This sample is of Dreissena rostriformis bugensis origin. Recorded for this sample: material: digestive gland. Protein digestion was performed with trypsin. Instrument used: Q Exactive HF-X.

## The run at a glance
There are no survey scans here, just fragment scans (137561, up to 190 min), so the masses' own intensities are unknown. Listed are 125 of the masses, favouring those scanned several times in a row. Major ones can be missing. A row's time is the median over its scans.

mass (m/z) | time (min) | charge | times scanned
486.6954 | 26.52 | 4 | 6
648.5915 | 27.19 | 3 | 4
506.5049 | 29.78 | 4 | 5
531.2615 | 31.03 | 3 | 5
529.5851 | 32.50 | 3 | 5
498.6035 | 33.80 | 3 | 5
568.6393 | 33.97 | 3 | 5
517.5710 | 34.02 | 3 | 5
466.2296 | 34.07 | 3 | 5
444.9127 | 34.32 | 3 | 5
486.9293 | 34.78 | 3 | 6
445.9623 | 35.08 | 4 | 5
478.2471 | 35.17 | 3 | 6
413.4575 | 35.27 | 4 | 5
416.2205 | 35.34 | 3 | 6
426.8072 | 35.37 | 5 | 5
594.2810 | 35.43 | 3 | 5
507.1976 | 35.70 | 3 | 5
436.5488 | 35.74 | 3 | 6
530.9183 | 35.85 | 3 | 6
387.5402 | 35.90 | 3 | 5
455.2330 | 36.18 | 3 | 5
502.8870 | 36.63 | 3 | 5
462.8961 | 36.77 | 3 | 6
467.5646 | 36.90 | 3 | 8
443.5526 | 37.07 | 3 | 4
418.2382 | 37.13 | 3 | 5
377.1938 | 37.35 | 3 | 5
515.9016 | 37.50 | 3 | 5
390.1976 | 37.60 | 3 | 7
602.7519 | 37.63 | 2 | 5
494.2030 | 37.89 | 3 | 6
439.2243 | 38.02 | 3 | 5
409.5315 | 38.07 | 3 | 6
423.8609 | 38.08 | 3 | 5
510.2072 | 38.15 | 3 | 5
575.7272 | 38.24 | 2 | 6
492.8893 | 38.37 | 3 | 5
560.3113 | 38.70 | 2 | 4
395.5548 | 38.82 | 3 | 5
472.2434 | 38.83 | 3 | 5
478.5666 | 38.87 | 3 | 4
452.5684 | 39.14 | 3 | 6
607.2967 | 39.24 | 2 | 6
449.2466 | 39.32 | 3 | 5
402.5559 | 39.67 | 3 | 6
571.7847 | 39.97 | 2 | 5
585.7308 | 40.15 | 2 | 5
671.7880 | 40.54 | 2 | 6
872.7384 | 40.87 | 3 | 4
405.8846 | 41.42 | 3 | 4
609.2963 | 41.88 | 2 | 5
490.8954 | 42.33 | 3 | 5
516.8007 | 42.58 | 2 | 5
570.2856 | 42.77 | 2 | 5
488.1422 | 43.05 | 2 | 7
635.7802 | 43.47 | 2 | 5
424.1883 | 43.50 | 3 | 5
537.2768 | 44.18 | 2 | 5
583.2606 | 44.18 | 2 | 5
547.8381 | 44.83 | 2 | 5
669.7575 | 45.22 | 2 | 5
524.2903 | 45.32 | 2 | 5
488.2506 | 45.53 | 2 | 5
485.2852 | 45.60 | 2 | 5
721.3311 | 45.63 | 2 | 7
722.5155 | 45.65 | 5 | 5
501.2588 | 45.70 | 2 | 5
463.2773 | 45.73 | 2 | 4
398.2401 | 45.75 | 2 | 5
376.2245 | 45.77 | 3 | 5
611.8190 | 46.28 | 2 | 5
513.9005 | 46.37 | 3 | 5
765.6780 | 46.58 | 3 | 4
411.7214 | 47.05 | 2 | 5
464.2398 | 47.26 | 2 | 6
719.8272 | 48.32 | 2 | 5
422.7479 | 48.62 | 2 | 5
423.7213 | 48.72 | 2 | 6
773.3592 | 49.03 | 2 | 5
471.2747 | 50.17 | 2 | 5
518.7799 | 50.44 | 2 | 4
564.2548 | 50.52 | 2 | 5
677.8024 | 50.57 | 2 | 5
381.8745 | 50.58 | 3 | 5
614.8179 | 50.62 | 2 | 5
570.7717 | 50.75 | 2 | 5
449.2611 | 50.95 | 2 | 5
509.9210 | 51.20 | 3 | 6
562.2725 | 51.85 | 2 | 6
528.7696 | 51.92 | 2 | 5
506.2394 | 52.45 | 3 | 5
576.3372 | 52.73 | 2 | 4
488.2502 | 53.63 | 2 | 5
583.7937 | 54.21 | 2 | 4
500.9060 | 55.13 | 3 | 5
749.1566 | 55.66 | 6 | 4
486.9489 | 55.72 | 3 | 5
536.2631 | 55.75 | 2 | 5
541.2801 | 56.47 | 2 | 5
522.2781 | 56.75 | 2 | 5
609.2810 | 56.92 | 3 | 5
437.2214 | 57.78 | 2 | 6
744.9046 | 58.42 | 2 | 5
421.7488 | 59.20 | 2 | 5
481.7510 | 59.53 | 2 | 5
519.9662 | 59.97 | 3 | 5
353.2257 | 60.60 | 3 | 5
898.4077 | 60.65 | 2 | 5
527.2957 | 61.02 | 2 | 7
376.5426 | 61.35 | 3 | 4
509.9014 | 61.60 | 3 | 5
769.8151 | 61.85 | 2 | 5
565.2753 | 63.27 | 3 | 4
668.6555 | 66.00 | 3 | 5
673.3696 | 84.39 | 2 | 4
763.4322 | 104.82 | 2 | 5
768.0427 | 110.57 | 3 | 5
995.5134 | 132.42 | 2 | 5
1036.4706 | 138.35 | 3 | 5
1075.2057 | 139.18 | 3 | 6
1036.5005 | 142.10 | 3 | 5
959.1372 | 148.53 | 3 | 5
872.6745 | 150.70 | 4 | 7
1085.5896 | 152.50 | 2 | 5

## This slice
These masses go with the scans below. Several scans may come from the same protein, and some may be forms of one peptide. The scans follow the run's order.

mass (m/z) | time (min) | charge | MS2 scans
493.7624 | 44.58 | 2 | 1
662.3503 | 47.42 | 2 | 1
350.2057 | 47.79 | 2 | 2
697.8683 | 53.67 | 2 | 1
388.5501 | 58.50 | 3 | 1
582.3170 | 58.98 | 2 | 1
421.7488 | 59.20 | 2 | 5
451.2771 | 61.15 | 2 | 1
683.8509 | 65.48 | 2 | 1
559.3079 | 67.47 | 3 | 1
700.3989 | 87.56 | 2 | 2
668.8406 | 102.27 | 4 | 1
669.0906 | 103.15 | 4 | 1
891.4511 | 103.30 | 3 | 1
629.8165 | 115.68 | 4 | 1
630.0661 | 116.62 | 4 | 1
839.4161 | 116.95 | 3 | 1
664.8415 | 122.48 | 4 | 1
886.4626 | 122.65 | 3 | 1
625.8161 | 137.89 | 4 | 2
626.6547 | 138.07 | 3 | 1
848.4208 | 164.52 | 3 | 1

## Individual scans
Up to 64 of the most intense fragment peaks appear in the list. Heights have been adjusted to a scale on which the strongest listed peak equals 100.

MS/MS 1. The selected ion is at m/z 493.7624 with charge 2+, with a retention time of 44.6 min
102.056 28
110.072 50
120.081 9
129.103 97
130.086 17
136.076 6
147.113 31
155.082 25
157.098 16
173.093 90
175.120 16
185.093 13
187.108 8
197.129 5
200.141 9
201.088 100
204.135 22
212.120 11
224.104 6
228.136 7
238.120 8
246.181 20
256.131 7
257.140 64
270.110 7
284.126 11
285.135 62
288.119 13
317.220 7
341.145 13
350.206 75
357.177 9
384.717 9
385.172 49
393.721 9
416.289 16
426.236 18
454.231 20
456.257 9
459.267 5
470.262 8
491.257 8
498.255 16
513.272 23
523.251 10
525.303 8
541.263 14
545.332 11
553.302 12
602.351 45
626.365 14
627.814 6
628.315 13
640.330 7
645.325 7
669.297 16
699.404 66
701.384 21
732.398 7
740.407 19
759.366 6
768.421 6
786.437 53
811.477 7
Candidates: {"AESPGEGIVK": "99%"}
Fragment ions: 147.113 is y_1+; 246.181 is y_2+; 416.289 is y_4+; 545.332 is y_5+; 602.351 is y_6+; 699.404 is y_7+; 350.206 is y_7++; 786.437 is y_8+; 393.721 is y_8++; 201.088 is b_2+; 288.119 is b_3+; 385.172 is b_4+; 129.103 is y_1-H2O+; 130.086 is y_1-NH3+; 768.421 is y_8-H2O+; 384.717 is y_8-H2O++; 270.110 is b_3-H2O+; 173.093 is a_2+; 357.177 is a_4+; 155.082 is int(PG); 157.098 is int(SP-CO); 185.093 is int(SP); 284.126 is int(PGE); 341.145 is int(PGEG); 454.231 is int(PGEGI); 553.302 is int(PGEGIV); 102.056 is imm(E)

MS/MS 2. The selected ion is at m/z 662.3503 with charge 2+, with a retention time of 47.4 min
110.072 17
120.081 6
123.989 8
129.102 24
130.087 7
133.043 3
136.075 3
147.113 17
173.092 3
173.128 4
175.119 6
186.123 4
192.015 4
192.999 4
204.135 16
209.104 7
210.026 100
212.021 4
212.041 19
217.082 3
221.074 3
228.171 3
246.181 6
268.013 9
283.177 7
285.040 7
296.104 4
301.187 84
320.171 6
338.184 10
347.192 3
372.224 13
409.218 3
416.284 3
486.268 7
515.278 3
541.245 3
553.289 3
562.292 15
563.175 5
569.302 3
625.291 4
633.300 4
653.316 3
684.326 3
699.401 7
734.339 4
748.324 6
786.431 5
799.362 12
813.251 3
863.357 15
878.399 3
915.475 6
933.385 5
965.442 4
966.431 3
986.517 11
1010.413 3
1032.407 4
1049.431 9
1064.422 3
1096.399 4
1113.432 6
Relative to scan 1, the neutral mass is about 337.18 Da heavier. Recurring here: that scan's y_1+, y_2+, y_4+, y_7+ and y_8+. Shifted by that mass: that scan's b_3+ to 625.291 (b_6+ here).
Candidates: {"SIHAESPGEGIVK": "99%"}
Fragment ions: 147.113 is y_1+; 246.181 is y_2+; 416.284 is y_4+; 699.401 is y_7+; 786.431 is y_8+; 915.475 is y_9+; 986.517 is y_10+; 562.292 is y_11++; 338.184 is b_3+; 409.218 is b_4+; 625.291 is b_6+; 965.442 is b_10+; 129.102 is y_1-H2O+; 130.087 is y_1-NH3+; 228.171 is y_2-H2O+; 553.289 is y_11-H2O++; 320.171 is b_3-H2O+; 173.128 is a_2+; 110.072 is imm(H)

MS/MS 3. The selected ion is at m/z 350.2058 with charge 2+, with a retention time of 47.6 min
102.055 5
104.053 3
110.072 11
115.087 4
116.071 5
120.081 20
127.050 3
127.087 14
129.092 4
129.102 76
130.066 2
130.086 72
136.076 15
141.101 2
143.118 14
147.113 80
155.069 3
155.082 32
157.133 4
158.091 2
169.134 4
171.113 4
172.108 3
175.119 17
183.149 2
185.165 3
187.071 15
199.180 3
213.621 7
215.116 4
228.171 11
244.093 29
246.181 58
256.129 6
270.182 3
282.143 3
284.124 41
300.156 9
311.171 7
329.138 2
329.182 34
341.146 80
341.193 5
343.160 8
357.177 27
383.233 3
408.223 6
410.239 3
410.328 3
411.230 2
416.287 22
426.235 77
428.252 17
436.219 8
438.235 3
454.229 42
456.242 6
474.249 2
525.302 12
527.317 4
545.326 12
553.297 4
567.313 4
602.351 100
Relative to scan 1, the neutral mass is about 287.11 Da lighter. Recurring here: that scan's y_1+, y_2+, y_4+, y_5+ and y_6+.
Candidates: {"PGEGIVK": "99%"}
Fragment ions: 147.113 is y_1+; 246.181 is y_2+; 416.287 is y_4+; 545.326 is y_5+; 602.351 is y_6+; 155.082 is b_2+; 284.124 is b_3+; 341.146 is b_4+; 454.229 is b_5+; 553.297 is b_6+; 129.102 is y_1-H2O+; 130.086 is y_1-NH3+; 228.171 is y_2-H2O+; 527.317 is y_5-H2O+; 436.219 is b_5-H2O+; 127.087 is a_2+; 256.129 is a_3+; 426.235 is a_5+; 525.302 is a_6+; 143.118 is int(GI-CO); 171.113 is int(GI); 187.071 is int(GE); 244.093 is int(GEG); 270.182 is int(GIV); 282.143 is int(EGI-H2O); 300.156 is int(EGI); 357.177 is int(GEGI); 102.055 is imm(E)

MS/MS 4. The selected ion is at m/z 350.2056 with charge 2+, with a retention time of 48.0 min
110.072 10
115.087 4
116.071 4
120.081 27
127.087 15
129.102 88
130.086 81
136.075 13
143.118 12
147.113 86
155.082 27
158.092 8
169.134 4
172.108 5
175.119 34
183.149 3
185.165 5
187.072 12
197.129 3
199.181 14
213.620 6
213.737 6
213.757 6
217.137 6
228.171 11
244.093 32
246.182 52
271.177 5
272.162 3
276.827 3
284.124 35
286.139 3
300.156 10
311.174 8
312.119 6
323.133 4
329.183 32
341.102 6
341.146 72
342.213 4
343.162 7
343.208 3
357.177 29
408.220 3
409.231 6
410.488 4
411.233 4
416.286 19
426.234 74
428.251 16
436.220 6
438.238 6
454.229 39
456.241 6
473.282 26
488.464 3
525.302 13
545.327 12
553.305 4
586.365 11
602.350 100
Same precursor as scan 3 and at about the same time. The peaks in common include that scan's b_3+, b_4+, b_5+, y_1+, y_2+, y_4+, y_5+ and y_6+.
Candidates: {"PGEGIVK": "99%"}
Fragment ions: 147.113 is y_1+; 246.182 is y_2+; 416.286 is y_4+; 545.327 is y_5+; 602.350 is y_6+; 155.082 is b_2+; 284.124 is b_3+; 341.146 is b_4+; 454.229 is b_5+; 129.102 is y_1-H2O+; 130.086 is y_1-NH3+; 228.171 is y_2-H2O+; 323.133 is b_4-H2O+; 436.220 is b_5-H2O+; 127.087 is a_2+; 426.234 is a_5+; 187.072 is int(GE); 244.093 is int(GEG); 300.156 is int(EGI); 357.177 is int(GEGI)

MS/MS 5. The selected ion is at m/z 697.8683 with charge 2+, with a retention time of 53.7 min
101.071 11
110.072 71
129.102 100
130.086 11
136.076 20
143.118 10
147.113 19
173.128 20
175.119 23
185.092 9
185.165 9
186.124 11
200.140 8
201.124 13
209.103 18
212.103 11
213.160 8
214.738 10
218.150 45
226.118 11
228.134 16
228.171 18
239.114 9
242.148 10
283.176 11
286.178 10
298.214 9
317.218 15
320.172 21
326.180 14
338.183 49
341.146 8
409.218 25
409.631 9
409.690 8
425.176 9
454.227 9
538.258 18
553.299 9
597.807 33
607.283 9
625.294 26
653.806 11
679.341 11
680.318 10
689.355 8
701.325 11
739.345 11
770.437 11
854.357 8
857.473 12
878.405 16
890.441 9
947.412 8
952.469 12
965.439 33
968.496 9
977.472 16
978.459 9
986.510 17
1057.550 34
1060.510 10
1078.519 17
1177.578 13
Against scan 2, the neutral mass is about 71.04 Da heavier. Recurring here: scan 2's b_3+, b_4+, b_6+ and b_10+. Shifted by that mass: scan 2's y_1+ to 218.150 (y_2+ here), y_2+ to 317.218 (y_3+ here), y_7+ to 770.437 (y_8+ here), y_8+ to 857.473 (y_9+ here), y_9+ to 986.510 (y_10+ here).
Candidates: {"SIHAESPGEGIVKA": "99%"}
Fragment ions: 218.150 is y_2+; 317.218 is y_3+; 770.437 is y_8+; 857.473 is y_9+; 986.510 is y_10+; 1057.550 is y_11+; 597.807 is y_12++; 201.124 is b_2+; 338.183 is b_3+; 409.218 is b_4+; 538.258 is b_5+; 625.294 is b_6+; 965.439 is b_10+; 1078.519 is b_11+; 1177.578 is b_12+; 200.140 is y_2-H2O+; 968.496 is y_10-H2O+; 320.172 is b_3-H2O+; 607.283 is b_6-H2O+; 947.412 is b_10-H2O+; 1060.510 is b_11-H2O+; 173.128 is a_2+; 689.355 is p-NH3++; 185.092 is int(SP); 185.165 is int(IV-CO); 209.103 is int(HA); 213.160 is int(IV); 228.171 is int(VK); 341.146 is int(PGEG); 425.176 is int(HAES); 454.227 is int(PGEGI); 553.299 is int(PGEGIV); 110.072 is imm(H)

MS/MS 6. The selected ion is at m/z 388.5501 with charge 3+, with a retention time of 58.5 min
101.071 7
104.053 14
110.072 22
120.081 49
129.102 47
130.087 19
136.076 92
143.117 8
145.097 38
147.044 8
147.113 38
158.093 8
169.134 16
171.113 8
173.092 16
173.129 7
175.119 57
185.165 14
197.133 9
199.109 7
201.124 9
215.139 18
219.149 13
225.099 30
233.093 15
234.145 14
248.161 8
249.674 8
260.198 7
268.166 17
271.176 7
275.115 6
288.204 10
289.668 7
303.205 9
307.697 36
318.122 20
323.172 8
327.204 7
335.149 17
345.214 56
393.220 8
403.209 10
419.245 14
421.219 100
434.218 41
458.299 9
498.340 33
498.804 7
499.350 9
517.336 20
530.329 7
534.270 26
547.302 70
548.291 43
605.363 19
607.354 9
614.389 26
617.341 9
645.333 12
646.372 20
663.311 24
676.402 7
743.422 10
Candidates: {"HSPVPVLVC(+57.02)R": "90%", "HSPVPVIVC(+57.02)R": "5%"}
The sequence fits with Ile and with Leu.
Fragment ions for the leading candidate: 175.119 is y_1+; 335.149 is y_2+; 434.218 is y_3+; 547.302 is y_4+; 646.372 is y_5+; 743.422 is y_6+; 225.099 is b_2+; 421.219 is b_4+; 617.341 is b_6+; 158.093 is y_1-NH3+; 318.122 is y_2-NH3+; 403.209 is b_4-H2O+; 110.072 is imm(H)

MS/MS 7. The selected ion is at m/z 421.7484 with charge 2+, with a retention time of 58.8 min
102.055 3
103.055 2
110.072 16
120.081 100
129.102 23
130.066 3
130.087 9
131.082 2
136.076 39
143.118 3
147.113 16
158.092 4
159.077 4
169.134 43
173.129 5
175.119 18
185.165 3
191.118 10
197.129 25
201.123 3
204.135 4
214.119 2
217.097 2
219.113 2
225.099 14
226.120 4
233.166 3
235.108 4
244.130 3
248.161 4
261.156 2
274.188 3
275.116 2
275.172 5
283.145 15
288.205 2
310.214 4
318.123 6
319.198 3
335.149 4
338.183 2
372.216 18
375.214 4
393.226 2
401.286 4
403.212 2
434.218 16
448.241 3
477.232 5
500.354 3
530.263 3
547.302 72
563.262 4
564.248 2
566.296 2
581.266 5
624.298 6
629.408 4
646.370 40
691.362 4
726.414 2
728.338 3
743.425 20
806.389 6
Relative to scan 6, the neutral mass is about 321.15 Da lighter. The peaks in common include scan 6's y_1+, y_2+, y_3+, y_4+, y_5+ and y_6+.
Candidates: {"VPVLVC(+57.02)R": "90%", "VPVIVC(+57.02)R": "5%"}
The sequence fits with Ile and with Leu.
Fragment ions for the leading candidate: 175.119 is y_1+; 335.149 is y_2+; 434.218 is y_3+; 547.302 is y_4+; 646.370 is y_5+; 743.425 is y_6+; 372.216 is y_6++; 197.129 is b_2+; 158.092 is y_1-NH3+; 318.123 is y_2-NH3+; 169.134 is a_2+; 310.214 is int(PVL)

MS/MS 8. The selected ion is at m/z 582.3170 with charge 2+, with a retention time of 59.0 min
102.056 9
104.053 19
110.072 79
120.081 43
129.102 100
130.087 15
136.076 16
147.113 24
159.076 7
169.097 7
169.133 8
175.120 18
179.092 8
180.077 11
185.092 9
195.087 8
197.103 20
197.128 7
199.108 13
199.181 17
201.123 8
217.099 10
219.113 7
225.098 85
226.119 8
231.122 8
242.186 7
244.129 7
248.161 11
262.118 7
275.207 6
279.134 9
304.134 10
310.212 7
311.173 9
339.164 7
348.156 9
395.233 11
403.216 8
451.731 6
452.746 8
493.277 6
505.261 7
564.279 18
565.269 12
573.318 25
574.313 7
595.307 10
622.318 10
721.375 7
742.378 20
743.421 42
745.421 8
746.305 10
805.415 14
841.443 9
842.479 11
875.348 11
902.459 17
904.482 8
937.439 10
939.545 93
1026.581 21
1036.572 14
Same neutral mass as scan 6, in a different charge state and at about the same time. Recurring here: that scan's b_2+, y_1+ and y_6+.
Candidates: {"HSPVPVLVC(+57.02)R": "85%", "HSPVPVIVC(+57.02)R": "5%"}
The sequence fits with Ile and with Leu.
Fragment ions for the leading candidate: 175.120 is y_1+; 743.421 is y_6+; 842.479 is y_7+; 939.545 is y_8+; 1026.581 is y_9+; 225.098 is b_2+; 403.216 is b_4-H2O+; 197.103 is a_2+; 573.318 is p-H2O++; 310.212 is int(PVL); 110.072 is imm(H)

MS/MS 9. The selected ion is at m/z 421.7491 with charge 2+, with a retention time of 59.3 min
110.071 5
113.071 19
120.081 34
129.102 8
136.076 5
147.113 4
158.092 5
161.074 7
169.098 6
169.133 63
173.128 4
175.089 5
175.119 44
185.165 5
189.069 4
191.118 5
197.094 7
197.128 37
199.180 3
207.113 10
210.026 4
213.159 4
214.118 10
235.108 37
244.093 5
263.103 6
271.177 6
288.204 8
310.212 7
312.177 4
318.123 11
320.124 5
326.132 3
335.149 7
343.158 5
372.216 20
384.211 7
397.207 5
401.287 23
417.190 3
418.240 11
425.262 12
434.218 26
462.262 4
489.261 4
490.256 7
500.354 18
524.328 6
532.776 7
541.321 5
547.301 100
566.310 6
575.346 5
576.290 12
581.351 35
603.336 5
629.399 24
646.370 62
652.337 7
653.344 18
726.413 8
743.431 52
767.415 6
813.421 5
The same precursor as scan 7. Recurring here: that scan's b_2+, y_1+, y_2+, y_3+, y_4+, y_5+ and y_6++.
Candidates: {"VPVLVC(+57.02)R": "90%", "VPVIVC(+57.02)R": "5%"}
The sequence fits with Ile and with Leu.
Fragment ions for the leading candidate: 175.119 is y_1+; 335.149 is y_2+; 434.218 is y_3+; 547.301 is y_4+; 646.370 is y_5+; 372.216 is y_6++; 197.128 is b_2+; 158.092 is y_1-NH3+; 318.123 is y_2-NH3+; 417.190 is y_3-NH3+; 169.133 is a_2+; 185.165 is int(VL-CO); 213.159 is int(VL); 310.212 is int(PVL)

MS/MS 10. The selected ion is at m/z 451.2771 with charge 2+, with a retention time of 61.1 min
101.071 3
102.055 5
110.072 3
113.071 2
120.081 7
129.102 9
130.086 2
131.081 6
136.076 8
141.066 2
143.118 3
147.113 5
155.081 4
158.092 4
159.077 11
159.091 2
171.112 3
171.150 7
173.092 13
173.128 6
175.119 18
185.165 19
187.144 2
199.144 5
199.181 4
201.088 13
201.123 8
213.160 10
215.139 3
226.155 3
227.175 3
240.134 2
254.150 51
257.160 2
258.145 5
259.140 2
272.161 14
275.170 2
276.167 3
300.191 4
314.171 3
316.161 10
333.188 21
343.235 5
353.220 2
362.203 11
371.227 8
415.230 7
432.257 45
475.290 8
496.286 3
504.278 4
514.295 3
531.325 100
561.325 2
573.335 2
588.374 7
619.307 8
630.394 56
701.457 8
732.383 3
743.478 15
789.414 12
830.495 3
Candidates: {"ASLVVVGTR": "99%"}
Fragment ions: 175.119 is y_1+; 276.167 is y_2+; 333.188 is y_3+; 432.257 is y_4+; 531.325 is y_5+; 630.394 is y_6+; 743.478 is y_7+; 159.077 is b_2+; 272.161 is b_3+; 371.227 is b_4+; 158.092 is y_1-NH3+; 259.140 is y_2-NH3+; 316.161 is y_3-NH3+; 415.230 is y_4-NH3+; 514.295 is y_5-NH3+; 257.160 is y_5-H2O++; 141.066 is b_2-H2O+; 254.150 is b_3-H2O+; 353.220 is b_4-H2O+; 131.081 is a_2+; 343.235 is a_4+; 171.150 is int(VV-CO); 173.128 is int(SL-CO); 185.165 is int(LV-CO); 199.144 is int(VV); 201.123 is int(SL); 213.160 is int(LV); 240.134 is int(VGT-H2O); 258.145 is int(VGT); 300.191 is int(SLV)

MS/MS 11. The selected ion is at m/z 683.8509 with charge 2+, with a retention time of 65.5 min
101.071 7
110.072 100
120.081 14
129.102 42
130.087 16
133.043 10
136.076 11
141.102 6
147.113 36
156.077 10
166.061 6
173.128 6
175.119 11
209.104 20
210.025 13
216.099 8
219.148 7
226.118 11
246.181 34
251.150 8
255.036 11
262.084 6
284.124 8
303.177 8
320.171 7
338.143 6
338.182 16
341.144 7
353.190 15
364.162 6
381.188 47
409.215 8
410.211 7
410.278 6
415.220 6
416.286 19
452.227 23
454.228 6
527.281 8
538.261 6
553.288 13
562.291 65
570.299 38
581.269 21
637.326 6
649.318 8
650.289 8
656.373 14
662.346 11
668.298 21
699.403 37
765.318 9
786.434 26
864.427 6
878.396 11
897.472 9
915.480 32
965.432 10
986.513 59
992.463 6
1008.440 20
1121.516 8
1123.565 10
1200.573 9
Against scan 2, this peptide measures about 43.00 Da heavier. Shared peaks include scan 2's y_1+, y_2+, y_4+, y_7+, y_8+, y_9+, y_10+ and y_11++. Shifted by that mass: that scan's b_3+ to 381.188, b_4+ to 452.227, b_6+ to 668.298, b_10+ to 1008.440.
Candidates: {"(+43.01)-SIHAESPGEGIVK": "85%"}
Fragment ions: 147.113 is y_1+; 246.181 is y_2+; 416.286 is y_4+; 699.403 is y_7+; 786.434 is y_8+; 915.480 is y_9+; 986.513 is y_10+; 1123.565 is y_11+; 562.291 is y_11++; 381.188 is b_3+; 452.227 is b_4+; 581.269 is b_5+; 668.298 is b_6+; 1008.440 is b_10+; 1121.516 is b_11+; 129.102 is y_1-H2O+; 130.087 is y_1-NH3+; 897.472 is y_9-H2O+; 553.288 is y_11-H2O++; 226.118 is b_2-H2O+; 650.289 is b_6-H2O+; 353.190 is a_3+; 209.104 is int(HA); 251.150 is int(IH); 284.124 is int(PGE); 338.143 is int(HAE); 341.144 is int(PGEG); 454.228 is int(PGEGI); 110.072 is imm(H)

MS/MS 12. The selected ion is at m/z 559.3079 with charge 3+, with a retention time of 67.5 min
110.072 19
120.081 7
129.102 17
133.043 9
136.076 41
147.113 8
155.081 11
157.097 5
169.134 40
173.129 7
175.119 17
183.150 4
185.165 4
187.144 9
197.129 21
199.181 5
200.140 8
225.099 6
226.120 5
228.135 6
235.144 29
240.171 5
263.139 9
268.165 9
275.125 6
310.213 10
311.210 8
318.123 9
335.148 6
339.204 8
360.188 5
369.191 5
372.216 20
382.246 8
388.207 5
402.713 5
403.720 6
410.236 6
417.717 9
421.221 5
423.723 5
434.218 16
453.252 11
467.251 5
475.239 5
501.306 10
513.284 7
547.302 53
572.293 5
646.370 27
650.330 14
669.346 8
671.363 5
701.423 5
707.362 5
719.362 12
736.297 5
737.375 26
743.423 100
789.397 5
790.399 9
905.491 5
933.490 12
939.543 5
Relative to scan 6, the neutral mass is about 512.27 Da heavier. Shared peaks include that scan's y_1+, y_2+, y_3+, y_4+, y_5+ and y_6+. Moved by the same mass: scan 6's b_2+ to 737.375 (b_6+ here), b_4+ to 933.490 (b_8+ here).
Candidates: {"YVLHHSPVPVLVC(+57.02)R": "99%"}
Fragment ions: 175.119 is y_1+; 335.148 is y_2+; 434.218 is y_3+; 547.302 is y_4+; 646.370 is y_5+; 743.423 is y_6+; 372.216 is y_6++; 939.543 is y_8+; 263.139 is b_2+; 513.284 is b_4+; 737.375 is b_6+; 369.191 is b_6++; 417.717 is b_7++; 933.490 is b_8+; 467.251 is b_8++; 318.123 is y_2-NH3+; 719.362 is b_6-H2O+; 360.188 is b_6-H2O++; 235.144 is a_2+; 169.134 is int(PV-CO); 197.129 is int(PV); 225.099 is int(HS); 275.125 is int(HH); 310.213 is int(PVL); 388.207 is int(LHH); 421.221 is int(HSPV); 475.239 is int(LHHS); 110.072 is imm(H); 133.043 is imm(C(cam)); 136.076 is imm(Y)

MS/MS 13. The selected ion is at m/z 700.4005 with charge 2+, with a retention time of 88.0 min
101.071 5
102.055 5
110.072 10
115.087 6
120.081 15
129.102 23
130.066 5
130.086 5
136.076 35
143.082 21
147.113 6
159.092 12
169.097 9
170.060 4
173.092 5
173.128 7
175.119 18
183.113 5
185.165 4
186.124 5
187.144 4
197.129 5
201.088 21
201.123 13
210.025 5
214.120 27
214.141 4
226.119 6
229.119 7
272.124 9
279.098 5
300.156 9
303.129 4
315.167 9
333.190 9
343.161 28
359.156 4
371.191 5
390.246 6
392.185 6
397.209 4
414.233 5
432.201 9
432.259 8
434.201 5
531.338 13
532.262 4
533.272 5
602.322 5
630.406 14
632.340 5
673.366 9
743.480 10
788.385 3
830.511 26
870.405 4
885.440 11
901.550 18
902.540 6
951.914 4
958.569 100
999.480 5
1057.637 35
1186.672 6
Against scan 10, the neutral mass is about 498.25 Da heavier. Recurring here: scan 10's y_1+, y_3+, y_4+ and y_7+.
Candidates: {"AAAEVGASLVVVGTR": "99%"}
Fragment ions: 175.119 is y_1+; 333.190 is y_3+; 432.259 is y_4+; 743.480 is y_7+; 830.511 is y_8+; 901.550 is y_9+; 958.569 is y_10+; 1057.637 is y_11+; 1186.672 is y_12+; 143.082 is b_2+; 214.120 is b_3+; 343.161 is b_4+; 115.087 is a_2+; 186.124 is a_3+; 315.167 is a_4+; 173.092 is int(AE-CO); 173.128 is int(SL-CO); 183.113 is int(SL-H2O); 201.088 is int(AE); 201.123 is int(SL); 229.119 is int(EV); 272.124 is int(AAE); 300.156 is int(AEV); 371.191 is int(AAEV); 102.055 is imm(E)

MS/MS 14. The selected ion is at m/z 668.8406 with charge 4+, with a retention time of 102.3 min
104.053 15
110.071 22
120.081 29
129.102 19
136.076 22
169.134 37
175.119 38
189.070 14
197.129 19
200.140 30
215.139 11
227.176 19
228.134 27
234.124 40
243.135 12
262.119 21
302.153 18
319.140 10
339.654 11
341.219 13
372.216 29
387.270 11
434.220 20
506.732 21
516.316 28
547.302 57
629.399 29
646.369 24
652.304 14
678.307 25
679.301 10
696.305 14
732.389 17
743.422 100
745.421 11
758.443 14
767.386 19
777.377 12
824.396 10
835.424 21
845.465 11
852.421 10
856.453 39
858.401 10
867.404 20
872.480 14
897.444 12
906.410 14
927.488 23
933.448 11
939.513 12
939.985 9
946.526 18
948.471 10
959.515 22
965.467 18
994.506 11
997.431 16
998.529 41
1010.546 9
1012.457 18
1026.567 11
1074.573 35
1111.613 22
Against scan 12, the neutral mass is about 996.43 Da heavier. Shared peaks include scan 12's y_1+, y_3+, y_4+, y_5+, y_6+ and y_6++. Moved by the same mass, divided by the ion's charge: that scan's b_6++ to 867.404 (b_15++ here), b_8++ to 965.467 (b_17++ here).
Candidates: {"RTFM(+15.99)GSVSDYVLHHSPVPVLVC(+57.02)R": "90%"}
Fragment ions: 175.119 is y_1+; 434.220 is y_3+; 547.302 is y_4+; 646.369 is y_5+; 743.422 is y_6+; 372.216 is y_6++; 1026.567 is y_9+; 696.305 is b_6+; 997.431 is b_9+; 867.404 is b_15++; 965.467 is b_17++; 678.307 is b_6-H2O+; 339.654 is b_6-H2O++; 777.377 is b_7-H2O+; 933.448 is b_9-CH4SO+; 858.401 is b_15-H2O++; 104.053 is imm(M); 110.071 is imm(H); 120.081 is imm(F); 136.076 is imm(Y)

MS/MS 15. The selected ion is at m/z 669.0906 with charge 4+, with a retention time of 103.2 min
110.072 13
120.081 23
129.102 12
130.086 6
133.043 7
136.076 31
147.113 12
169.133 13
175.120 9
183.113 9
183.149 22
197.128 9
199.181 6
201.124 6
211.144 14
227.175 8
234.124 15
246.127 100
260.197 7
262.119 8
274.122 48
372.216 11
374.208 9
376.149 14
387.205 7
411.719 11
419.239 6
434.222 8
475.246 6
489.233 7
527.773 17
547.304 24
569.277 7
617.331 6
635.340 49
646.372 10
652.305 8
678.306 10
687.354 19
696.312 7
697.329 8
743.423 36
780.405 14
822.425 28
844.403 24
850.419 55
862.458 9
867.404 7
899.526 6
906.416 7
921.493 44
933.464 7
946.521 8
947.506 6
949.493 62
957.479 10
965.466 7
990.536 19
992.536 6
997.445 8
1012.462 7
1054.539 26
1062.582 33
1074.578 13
Candidates: {"RTFM(+15.99)GSVSDYVLHHSPVPVLVC(+57.02)R at M+1": "90%"}
Fragment ions: 175.120 is y_1+; 434.222 is y_3+; 547.304 is y_4+; 646.372 is y_5+; 743.423 is y_6+; 372.216 is y_6++; 696.312 is b_6+; 997.445 is b_9+; 867.404 is b_15++; 965.466 is b_17++; 678.306 is b_6-H2O+; 1054.539 is b_19-H2O++; 475.246 is int(LHHS); 110.072 is imm(H); 120.081 is imm(F); 133.043 is imm(C(cam)); 136.076 is imm(Y)

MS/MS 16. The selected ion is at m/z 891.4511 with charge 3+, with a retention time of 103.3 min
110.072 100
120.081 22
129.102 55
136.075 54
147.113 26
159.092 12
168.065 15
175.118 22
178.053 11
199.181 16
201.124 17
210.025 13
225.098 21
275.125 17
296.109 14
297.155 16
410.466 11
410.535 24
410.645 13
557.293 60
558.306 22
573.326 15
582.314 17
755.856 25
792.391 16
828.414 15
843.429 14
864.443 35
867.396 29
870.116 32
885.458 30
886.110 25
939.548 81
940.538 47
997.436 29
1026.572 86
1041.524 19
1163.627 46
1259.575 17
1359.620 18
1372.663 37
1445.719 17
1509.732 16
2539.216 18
Same neutral mass as scan 14, at another charge. Recurring here: that scan's b_9+, b_15++, y_1+ and y_9+.
Candidates: {"RTFM(+15.99)GSVSDYVLHHSPVPVLVC(+57.02)R": "90%"}
Fragment ions: 175.118 is y_1+; 939.548 is y_8+; 1026.572 is y_9+; 1163.627 is y_10+; 582.314 is y_10++; 997.436 is b_9+; 1259.575 is b_11+; 1372.663 is b_12+; 1509.732 is b_13+; 867.396 is b_15++; 573.326 is y_10-H2O++; 1445.719 is b_13-CH4SO+; 870.116 is p-CH4SO+++; 885.458 is p-H2O+++; 225.098 is int(HS); 275.125 is int(HH); 110.072 is imm(H); 120.081 is imm(F); 136.075 is imm(Y)

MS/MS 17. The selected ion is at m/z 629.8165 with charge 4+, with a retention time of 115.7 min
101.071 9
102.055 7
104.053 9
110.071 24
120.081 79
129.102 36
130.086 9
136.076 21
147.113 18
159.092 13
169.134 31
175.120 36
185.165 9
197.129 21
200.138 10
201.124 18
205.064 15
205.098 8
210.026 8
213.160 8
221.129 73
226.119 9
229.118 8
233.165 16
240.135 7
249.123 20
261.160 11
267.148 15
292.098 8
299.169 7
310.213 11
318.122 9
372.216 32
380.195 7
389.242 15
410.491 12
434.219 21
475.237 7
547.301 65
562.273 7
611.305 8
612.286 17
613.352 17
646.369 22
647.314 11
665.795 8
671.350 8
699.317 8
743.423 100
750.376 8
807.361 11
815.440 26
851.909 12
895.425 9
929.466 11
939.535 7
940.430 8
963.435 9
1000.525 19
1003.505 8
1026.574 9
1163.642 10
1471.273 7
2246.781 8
Relative to scan 16, the neutral mass is about 156.09 Da lighter. The peaks in common include that scan's y_1+, y_8+, y_9+ and y_10+.
Candidates: {"TFM(+15.99)GSVSDYVLHHSPVPVLVC(+57.02)R": "90%"}
Fragment ions: 175.120 is y_1+; 434.219 is y_3+; 547.301 is y_4+; 646.369 is y_5+; 743.423 is y_6+; 372.216 is y_6++; 939.535 is y_8+; 1026.574 is y_9+; 1163.642 is y_10+; 249.123 is b_2+; 318.122 is y_2-NH3+; 221.129 is a_2+; 169.134 is int(PV-CO); 185.165 is int(VL-CO); 197.129 is int(PV); 205.064 is int(M(+15.99)G); 213.160 is int(VL); 292.098 is int(M(+15.99)GS); 310.213 is int(PVL); 104.053 is imm(M); 110.071 is imm(H); 120.081 is imm(F); 136.076 is imm(Y)

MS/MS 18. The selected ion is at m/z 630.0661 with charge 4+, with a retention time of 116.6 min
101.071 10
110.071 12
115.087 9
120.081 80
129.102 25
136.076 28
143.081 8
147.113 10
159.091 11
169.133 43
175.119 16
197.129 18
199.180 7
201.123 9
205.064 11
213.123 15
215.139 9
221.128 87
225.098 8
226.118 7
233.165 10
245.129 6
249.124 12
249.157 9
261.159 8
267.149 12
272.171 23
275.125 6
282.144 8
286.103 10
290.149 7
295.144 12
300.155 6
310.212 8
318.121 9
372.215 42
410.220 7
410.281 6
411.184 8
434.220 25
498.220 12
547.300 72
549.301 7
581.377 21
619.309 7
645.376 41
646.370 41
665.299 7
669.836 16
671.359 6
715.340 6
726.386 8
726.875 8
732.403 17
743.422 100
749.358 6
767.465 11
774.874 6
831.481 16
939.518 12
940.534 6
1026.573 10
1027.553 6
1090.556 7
Candidates: {"TFM(+15.99)GSVSDYVLHHSPVPVLVC(+57.02)R at M+1": "75%", "TFMGSVSDYVLHH(+15.99)SPVPVLVC(+57.02)R at M+1": "5%", "TFMGSVSDYVLH(+15.99)HSPVPVLVC(+57.02)R at M+1": "5%"}
Same sequence; the site is what is uncertain.
Fragment ions for the leading candidate: 175.119 is y_1+; 434.220 is y_3+; 547.300 is y_4+; 646.370 is y_5+; 743.422 is y_6+; 372.215 is y_6++; 1026.573 is y_9+; 249.124 is b_2+; 318.121 is y_2-NH3+; 221.128 is a_2+; 169.133 is int(PV-CO); 197.129 is int(PV); 205.064 is int(M(+15.99)G); 225.098 is int(HS); 275.125 is int(HH); 310.212 is int(PVL); 110.071 is imm(H); 120.081 is imm(F); 136.076 is imm(Y)

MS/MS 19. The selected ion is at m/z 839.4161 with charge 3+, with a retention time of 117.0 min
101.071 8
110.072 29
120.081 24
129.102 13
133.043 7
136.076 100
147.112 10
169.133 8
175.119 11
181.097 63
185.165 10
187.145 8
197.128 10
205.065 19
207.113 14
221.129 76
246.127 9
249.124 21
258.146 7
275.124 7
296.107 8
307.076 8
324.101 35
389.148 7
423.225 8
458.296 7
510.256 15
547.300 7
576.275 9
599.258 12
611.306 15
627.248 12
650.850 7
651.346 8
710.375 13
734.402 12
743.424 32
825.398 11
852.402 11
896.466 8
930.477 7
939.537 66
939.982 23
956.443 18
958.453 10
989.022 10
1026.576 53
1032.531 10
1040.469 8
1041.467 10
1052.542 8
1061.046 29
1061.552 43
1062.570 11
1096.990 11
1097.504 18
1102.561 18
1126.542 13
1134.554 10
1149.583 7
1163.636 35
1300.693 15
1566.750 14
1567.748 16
The same neutral mass as scan 17, at another charge. Shared peaks include that scan's b_2+, y_1+, y_4+, y_6+, y_8+, y_9+ and y_10+.
Candidates: {"TFM(+15.99)GSVSDYVLHHSPVPVLVC(+57.02)R": "99%"}
Fragment ions: 175.119 is y_1+; 547.300 is y_4+; 743.424 is y_6+; 939.537 is y_8+; 1026.576 is y_9+; 1163.636 is y_10+; 1300.693 is y_11+; 650.850 is y_11++; 989.022 is y_17++; 1032.531 is y_18++; 1061.046 is y_19++; 1134.554 is y_20++; 249.124 is b_2+; 930.477 is y_16-H2O++; 1052.542 is y_19-NH3++; 1102.561 is y_20-CH4SO++; 221.129 is a_2+; 169.133 is int(PV-CO); 197.128 is int(PV); 205.065 is int(M(+15.99)G); 275.124 is int(HH); 110.072 is imm(H); 120.081 is imm(F); 133.043 is imm(C(cam)); 136.076 is imm(Y); 651.346 is y_11++ 13C; 1061.552 is y_19++ 13C

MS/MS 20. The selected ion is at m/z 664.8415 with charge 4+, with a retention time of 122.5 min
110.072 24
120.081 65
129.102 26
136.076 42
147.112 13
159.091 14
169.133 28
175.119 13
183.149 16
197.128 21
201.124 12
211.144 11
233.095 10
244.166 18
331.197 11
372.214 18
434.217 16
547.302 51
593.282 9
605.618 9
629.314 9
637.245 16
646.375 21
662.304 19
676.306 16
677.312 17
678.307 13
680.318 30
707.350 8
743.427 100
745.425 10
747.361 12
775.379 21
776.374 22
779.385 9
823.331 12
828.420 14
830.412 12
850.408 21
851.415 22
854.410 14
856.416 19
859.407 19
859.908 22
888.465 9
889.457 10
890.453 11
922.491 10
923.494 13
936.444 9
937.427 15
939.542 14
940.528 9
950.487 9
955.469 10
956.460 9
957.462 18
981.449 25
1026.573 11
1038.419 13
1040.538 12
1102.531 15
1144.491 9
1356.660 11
Against scan 16, this peptide measures about 15.99 Da lighter. The peaks in common include that scan's y_1+, y_8+ and y_9+. Shifted by that mass, divided by the ion's charge: scan 16's b_9+ to 981.449, b_12+ to 1356.660, b_15++ to 859.407.
Candidates: {"RTFMGSVSDYVLHHSPVPVLVC(+57.02)R": "99%"}
Fragment ions: 175.119 is y_1+; 434.217 is y_3+; 547.302 is y_4+; 646.375 is y_5+; 743.427 is y_6+; 372.214 is y_6++; 939.542 is y_8+; 1026.573 is y_9+; 593.282 is b_5+; 680.318 is b_6+; 779.385 is b_7+; 981.449 is b_9+; 1356.660 is b_12+; 747.361 is b_13++; 859.407 is b_15++; 605.618 is b_16+++; 957.462 is b_17++; 662.304 is b_6-H2O+; 850.408 is b_15-H2O++; 169.133 is int(PV-CO); 197.128 is int(PV); 110.072 is imm(H); 120.081 is imm(F); 136.076 is imm(Y); 859.908 is b_15++ 13C

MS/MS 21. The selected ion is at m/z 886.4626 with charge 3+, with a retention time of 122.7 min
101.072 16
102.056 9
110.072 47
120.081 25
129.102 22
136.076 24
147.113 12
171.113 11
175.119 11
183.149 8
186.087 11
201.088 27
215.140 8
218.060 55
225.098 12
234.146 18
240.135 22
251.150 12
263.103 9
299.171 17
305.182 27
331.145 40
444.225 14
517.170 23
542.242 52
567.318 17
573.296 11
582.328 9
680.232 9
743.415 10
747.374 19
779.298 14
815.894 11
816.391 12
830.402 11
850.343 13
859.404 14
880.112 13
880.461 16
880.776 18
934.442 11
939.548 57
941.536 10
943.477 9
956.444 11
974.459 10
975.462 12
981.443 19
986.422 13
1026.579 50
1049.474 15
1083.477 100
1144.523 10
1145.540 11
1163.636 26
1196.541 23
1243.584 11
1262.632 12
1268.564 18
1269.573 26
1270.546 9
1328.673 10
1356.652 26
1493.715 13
Candidates: {"RTFMGSVSDYVLHHSPVPVLVC(+57.02)R at M+1": "90%"}
Fragment ions: 175.119 is y_1+; 743.415 is y_6+; 939.548 is y_8+; 1026.579 is y_9+; 1163.636 is y_10+; 582.328 is y_10++; 981.443 is b_9+; 1144.523 is b_10+; 1243.584 is b_11+; 1356.652 is b_12+; 1493.715 is b_13+; 747.374 is b_13++; 815.894 is b_14++; 859.404 is b_15++; 880.112 is p-H2O+++; 880.461 is p-NH3+++; 1328.673 is p++; 110.072 is imm(H); 120.081 is imm(F); 136.076 is imm(Y); 816.391 is b_14++ 13C

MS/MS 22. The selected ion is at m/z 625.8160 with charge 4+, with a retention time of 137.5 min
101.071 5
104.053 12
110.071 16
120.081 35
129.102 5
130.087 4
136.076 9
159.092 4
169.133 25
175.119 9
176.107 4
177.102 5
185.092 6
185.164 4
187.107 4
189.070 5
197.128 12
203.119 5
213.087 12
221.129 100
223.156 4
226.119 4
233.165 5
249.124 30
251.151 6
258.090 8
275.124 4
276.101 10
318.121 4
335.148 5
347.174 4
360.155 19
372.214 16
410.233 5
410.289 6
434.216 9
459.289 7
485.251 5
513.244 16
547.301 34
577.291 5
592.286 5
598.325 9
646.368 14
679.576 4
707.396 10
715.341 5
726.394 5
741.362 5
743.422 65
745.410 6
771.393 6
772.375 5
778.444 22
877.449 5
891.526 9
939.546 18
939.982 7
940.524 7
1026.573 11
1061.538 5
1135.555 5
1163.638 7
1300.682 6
Against scan 19, the neutral mass is about 15.99 Da lighter. The peaks in common include that scan's b_2+, y_1+, y_4+, y_6+, y_8+, y_9+, y_10+ and y_11+.
Candidates: {"TFMGSVSDYVLHHSPVPVLVC(+57.02)R": "99%"}
Fragment ions: 175.119 is y_1+; 335.148 is y_2+; 434.216 is y_3+; 547.301 is y_4+; 646.368 is y_5+; 743.422 is y_6+; 372.214 is y_6++; 939.546 is y_8+; 1026.573 is y_9+; 1163.638 is y_10+; 1300.682 is y_11+; 707.396 is y_12++; 249.124 is b_2+; 318.121 is y_2-NH3+; 726.394 is y_6-NH3+; 221.129 is a_2+; 169.133 is int(PV-CO); 185.092 is int(SP); 187.107 is int(SV); 189.070 is int(MG); 197.128 is int(PV); 223.156 is int(LH-CO); 251.151 is int(LH); 258.090 is int(MGS-H2O); 275.124 is int(HH); 276.101 is int(MGS); 104.053 is imm(M); 110.071 is imm(H); 120.081 is imm(F); 136.076 is imm(Y)

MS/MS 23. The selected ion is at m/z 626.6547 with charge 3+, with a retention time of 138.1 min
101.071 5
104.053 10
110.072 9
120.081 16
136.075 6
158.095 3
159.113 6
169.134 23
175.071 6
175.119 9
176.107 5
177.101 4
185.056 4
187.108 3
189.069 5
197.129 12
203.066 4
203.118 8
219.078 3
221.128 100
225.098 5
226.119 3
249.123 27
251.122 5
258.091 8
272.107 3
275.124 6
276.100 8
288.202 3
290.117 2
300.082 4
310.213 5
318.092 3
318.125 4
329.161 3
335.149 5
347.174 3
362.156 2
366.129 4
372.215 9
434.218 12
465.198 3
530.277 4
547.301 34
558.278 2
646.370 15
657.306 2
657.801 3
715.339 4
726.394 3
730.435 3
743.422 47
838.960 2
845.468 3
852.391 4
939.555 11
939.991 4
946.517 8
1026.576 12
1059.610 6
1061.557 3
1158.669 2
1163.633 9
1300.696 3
Compared with scan 12, the neutral mass is about 202.04 Da heavier. Recurring here: scan 12's y_1+, y_2+, y_3+, y_4+, y_5+, y_6+ and y_6++. Moved by the same mass: that scan's b_4+ to 715.339 (b_6+ here).
Candidates: {"SDYVLHHSPVPVLVC(+57.02)R": "90%"}
Fragment ions: 175.119 is y_1+; 335.149 is y_2+; 434.218 is y_3+; 547.301 is y_4+; 646.370 is y_5+; 743.422 is y_6+; 372.215 is y_6++; 1026.576 is y_9+; 1163.633 is y_10+; 1300.696 is y_11+; 203.066 is b_2+; 366.129 is b_3+; 465.198 is b_4+; 715.339 is b_6+; 852.391 is b_7+; 158.095 is y_1-NH3+; 318.125 is y_2-NH3+; 530.277 is y_4-NH3+; 726.394 is y_6-NH3+; 185.056 is b_2-H2O+; 175.071 is a_2+; 169.134 is int(PV-CO); 197.129 is int(PV); 225.098 is int(HS); 275.124 is int(HH); 310.213 is int(PVL); 362.156 is int(HHS); 110.072 is imm(H); 136.075 is imm(Y)

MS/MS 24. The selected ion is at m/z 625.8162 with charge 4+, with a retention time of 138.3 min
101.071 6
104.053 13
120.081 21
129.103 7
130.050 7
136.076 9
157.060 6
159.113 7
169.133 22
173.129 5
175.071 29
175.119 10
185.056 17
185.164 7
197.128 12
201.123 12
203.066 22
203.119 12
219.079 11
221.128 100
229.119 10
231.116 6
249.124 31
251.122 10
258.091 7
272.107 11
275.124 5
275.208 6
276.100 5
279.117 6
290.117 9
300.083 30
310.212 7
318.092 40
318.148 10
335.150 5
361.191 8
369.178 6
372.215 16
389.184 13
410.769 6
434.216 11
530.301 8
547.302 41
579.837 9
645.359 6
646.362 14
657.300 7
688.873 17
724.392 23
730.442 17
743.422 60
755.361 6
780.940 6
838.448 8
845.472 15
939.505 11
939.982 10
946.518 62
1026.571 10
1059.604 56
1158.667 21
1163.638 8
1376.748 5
Same precursor as scan 22. Recurring here: that scan's y_2+, y_3+, y_4+, y_5+, y_6+, y_6++, y_9+ and y_10+.
Candidates: {"TFMGSVSDYVLHHSPVPVLVC(+57.02)R": "99%"}
Fragment ions: 175.119 is y_1+; 335.150 is y_2+; 434.216 is y_3+; 547.302 is y_4+; 646.362 is y_5+; 743.422 is y_6+; 372.215 is y_6++; 1026.571 is y_9+; 1163.638 is y_10+; 838.448 is y_14++; 249.124 is b_2+; 231.116 is b_2-H2O+; 221.128 is a_2+; 258.091 is int(MGS-H2O); 276.100 is int(MGS); 310.212 is int(PVL); 104.053 is imm(M); 120.081 is imm(F); 136.076 is imm(Y)

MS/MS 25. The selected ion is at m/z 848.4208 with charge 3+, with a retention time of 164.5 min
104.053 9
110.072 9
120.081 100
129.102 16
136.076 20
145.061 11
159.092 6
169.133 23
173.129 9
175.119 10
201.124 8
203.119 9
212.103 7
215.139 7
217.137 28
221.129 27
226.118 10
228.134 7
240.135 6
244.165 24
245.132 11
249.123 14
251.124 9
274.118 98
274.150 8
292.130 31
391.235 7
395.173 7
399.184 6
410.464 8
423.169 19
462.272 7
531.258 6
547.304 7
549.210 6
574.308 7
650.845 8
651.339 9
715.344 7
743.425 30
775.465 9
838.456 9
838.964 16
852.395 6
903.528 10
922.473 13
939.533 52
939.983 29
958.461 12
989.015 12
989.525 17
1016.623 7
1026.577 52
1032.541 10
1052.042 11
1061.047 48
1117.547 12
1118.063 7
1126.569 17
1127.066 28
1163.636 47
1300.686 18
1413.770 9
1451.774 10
Compared with scan 24, the neutral mass is about 43.00 Da heavier. Shared peaks include that scan's y_1+, y_4+, y_6+, y_9+, y_10+ and y_14++. Shifted by that mass: scan 24's b_2+ to 292.130.
Candidates: {"(+43.01)-TFMGSVSDYVLHHSPVPVLVC(+57.02)R": "90%"}
Fragment ions: 175.119 is y_1+; 547.304 is y_4+; 274.150 is y_4++; 743.425 is y_6+; 939.533 is y_8+; 1026.577 is y_9+; 1163.636 is y_10+; 1300.686 is y_11+; 650.845 is y_11++; 1413.770 is y_12+; 838.456 is y_14++; 989.015 is y_17++; 1032.541 is y_18++; 1061.047 is y_19++; 1126.569 is y_20++; 145.061 is b_1+; 292.130 is b_2+; 423.169 is b_3+; 1052.042 is y_19-H2O++; 1117.547 is y_20-H2O++; 1118.063 is y_20-NH3++; 274.118 is b_2-H2O+; 549.210 is b_5-H2O+; 395.173 is a_3+; 104.053 is imm(M); 110.072 is imm(H); 120.081 is imm(F); 136.076 is imm(Y); 838.964 is y_14++ 13C; 989.525 is y_17++ 13C; 1127.066 is y_20++ 13C

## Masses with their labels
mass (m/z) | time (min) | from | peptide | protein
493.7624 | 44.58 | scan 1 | AESPGEGIVK | UspA domain-containing protein (A0A9D4S5V4)
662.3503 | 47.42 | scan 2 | SIHAESPGEGIVK | UspA domain-containing protein (A0A9D4S5V4)
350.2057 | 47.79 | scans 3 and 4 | PGEGIVK | UspA domain-containing protein (A0A9D4S5V4)
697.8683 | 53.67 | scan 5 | SIHAESPGEGIVKA | UspA domain-containing protein (A0A9D4S5V4)
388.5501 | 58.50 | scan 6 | HSPVPVLVC(+57.02)R | UspA domain-containing protein (A0A9D4S5V4)
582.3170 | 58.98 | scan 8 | HSPVPVLVC(+57.02)R | UspA domain-containing protein (A0A9D4S5V4)
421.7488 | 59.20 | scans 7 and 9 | VPVLVC(+57.02)R | UspA domain-containing protein (A0A9D4S5V4)
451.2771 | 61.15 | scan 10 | ASLVVVGTR | UspA domain-containing protein (A0A9D4S5V4)
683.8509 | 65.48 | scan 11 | (+43.01)-SIHAESPGEGIVK | UspA domain-containing protein (A0A9D4S5V4)
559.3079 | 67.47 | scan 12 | YVLHHSPVPVLVC(+57.02)R | UspA domain-containing protein (A0A9D4S5V4)
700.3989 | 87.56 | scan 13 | AAAEVGASLVVVGTR | UspA domain-containing protein (A0A9D4S5V4)
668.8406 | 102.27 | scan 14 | RTFM(+15.99)GSVSDYVLHHSPVPVLVC(+57.02)R | UspA domain-containing protein (A0A9D4S5V4)
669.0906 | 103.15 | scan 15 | RTFM(+15.99)GSVSDYVLHHSPVPVLVC(+57.02)R at M+1 | UspA domain-containing protein (A0A9D4S5V4)
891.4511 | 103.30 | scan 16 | RTFM(+15.99)GSVSDYVLHHSPVPVLVC(+57.02)R | UspA domain-containing protein (A0A9D4S5V4)
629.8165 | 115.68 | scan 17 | TFM(+15.99)GSVSDYVLHHSPVPVLVC(+57.02)R | UspA domain-containing protein (A0A9D4S5V4)
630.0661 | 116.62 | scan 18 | TFM(+15.99)GSVSDYVLHHSPVPVLVC(+57.02)R at M+1 (site uncertain) | UspA domain-containing protein (A0A9D4S5V4)
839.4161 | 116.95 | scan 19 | TFM(+15.99)GSVSDYVLHHSPVPVLVC(+57.02)R | UspA domain-containing protein (A0A9D4S5V4)
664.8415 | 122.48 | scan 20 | RTFMGSVSDYVLHHSPVPVLVC(+57.02)R | UspA domain-containing protein (A0A9D4S5V4)
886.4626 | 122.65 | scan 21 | RTFMGSVSDYVLHHSPVPVLVC(+57.02)R at M+1 | UspA domain-containing protein (A0A9D4S5V4)
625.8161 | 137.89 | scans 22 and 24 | TFMGSVSDYVLHHSPVPVLVC(+57.02)R | UspA domain-containing protein (A0A9D4S5V4)
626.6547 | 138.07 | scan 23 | SDYVLHHSPVPVLVC(+57.02)R | UspA domain-containing protein (A0A9D4S5V4)
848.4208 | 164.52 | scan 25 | (+43.01)-TFMGSVSDYVLHHSPVPVLVC(+57.02)R | UspA domain-containing protein (A0A9D4S5V4)

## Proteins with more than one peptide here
- Scans 1, 2, 3, 4, 5, 6, 7, 8, 9, 10, 11, 12, 13, 14, 15, 16, 17, 18, 19, 20, 21, 22, 23, 24 and 25: 12 peptides of UspA domain-containing protein (DPMN_016795, A0A9D4S5V4, Dreissena polymorpha). These scans cover residues 102-129 and 136-158 of its 165 residues.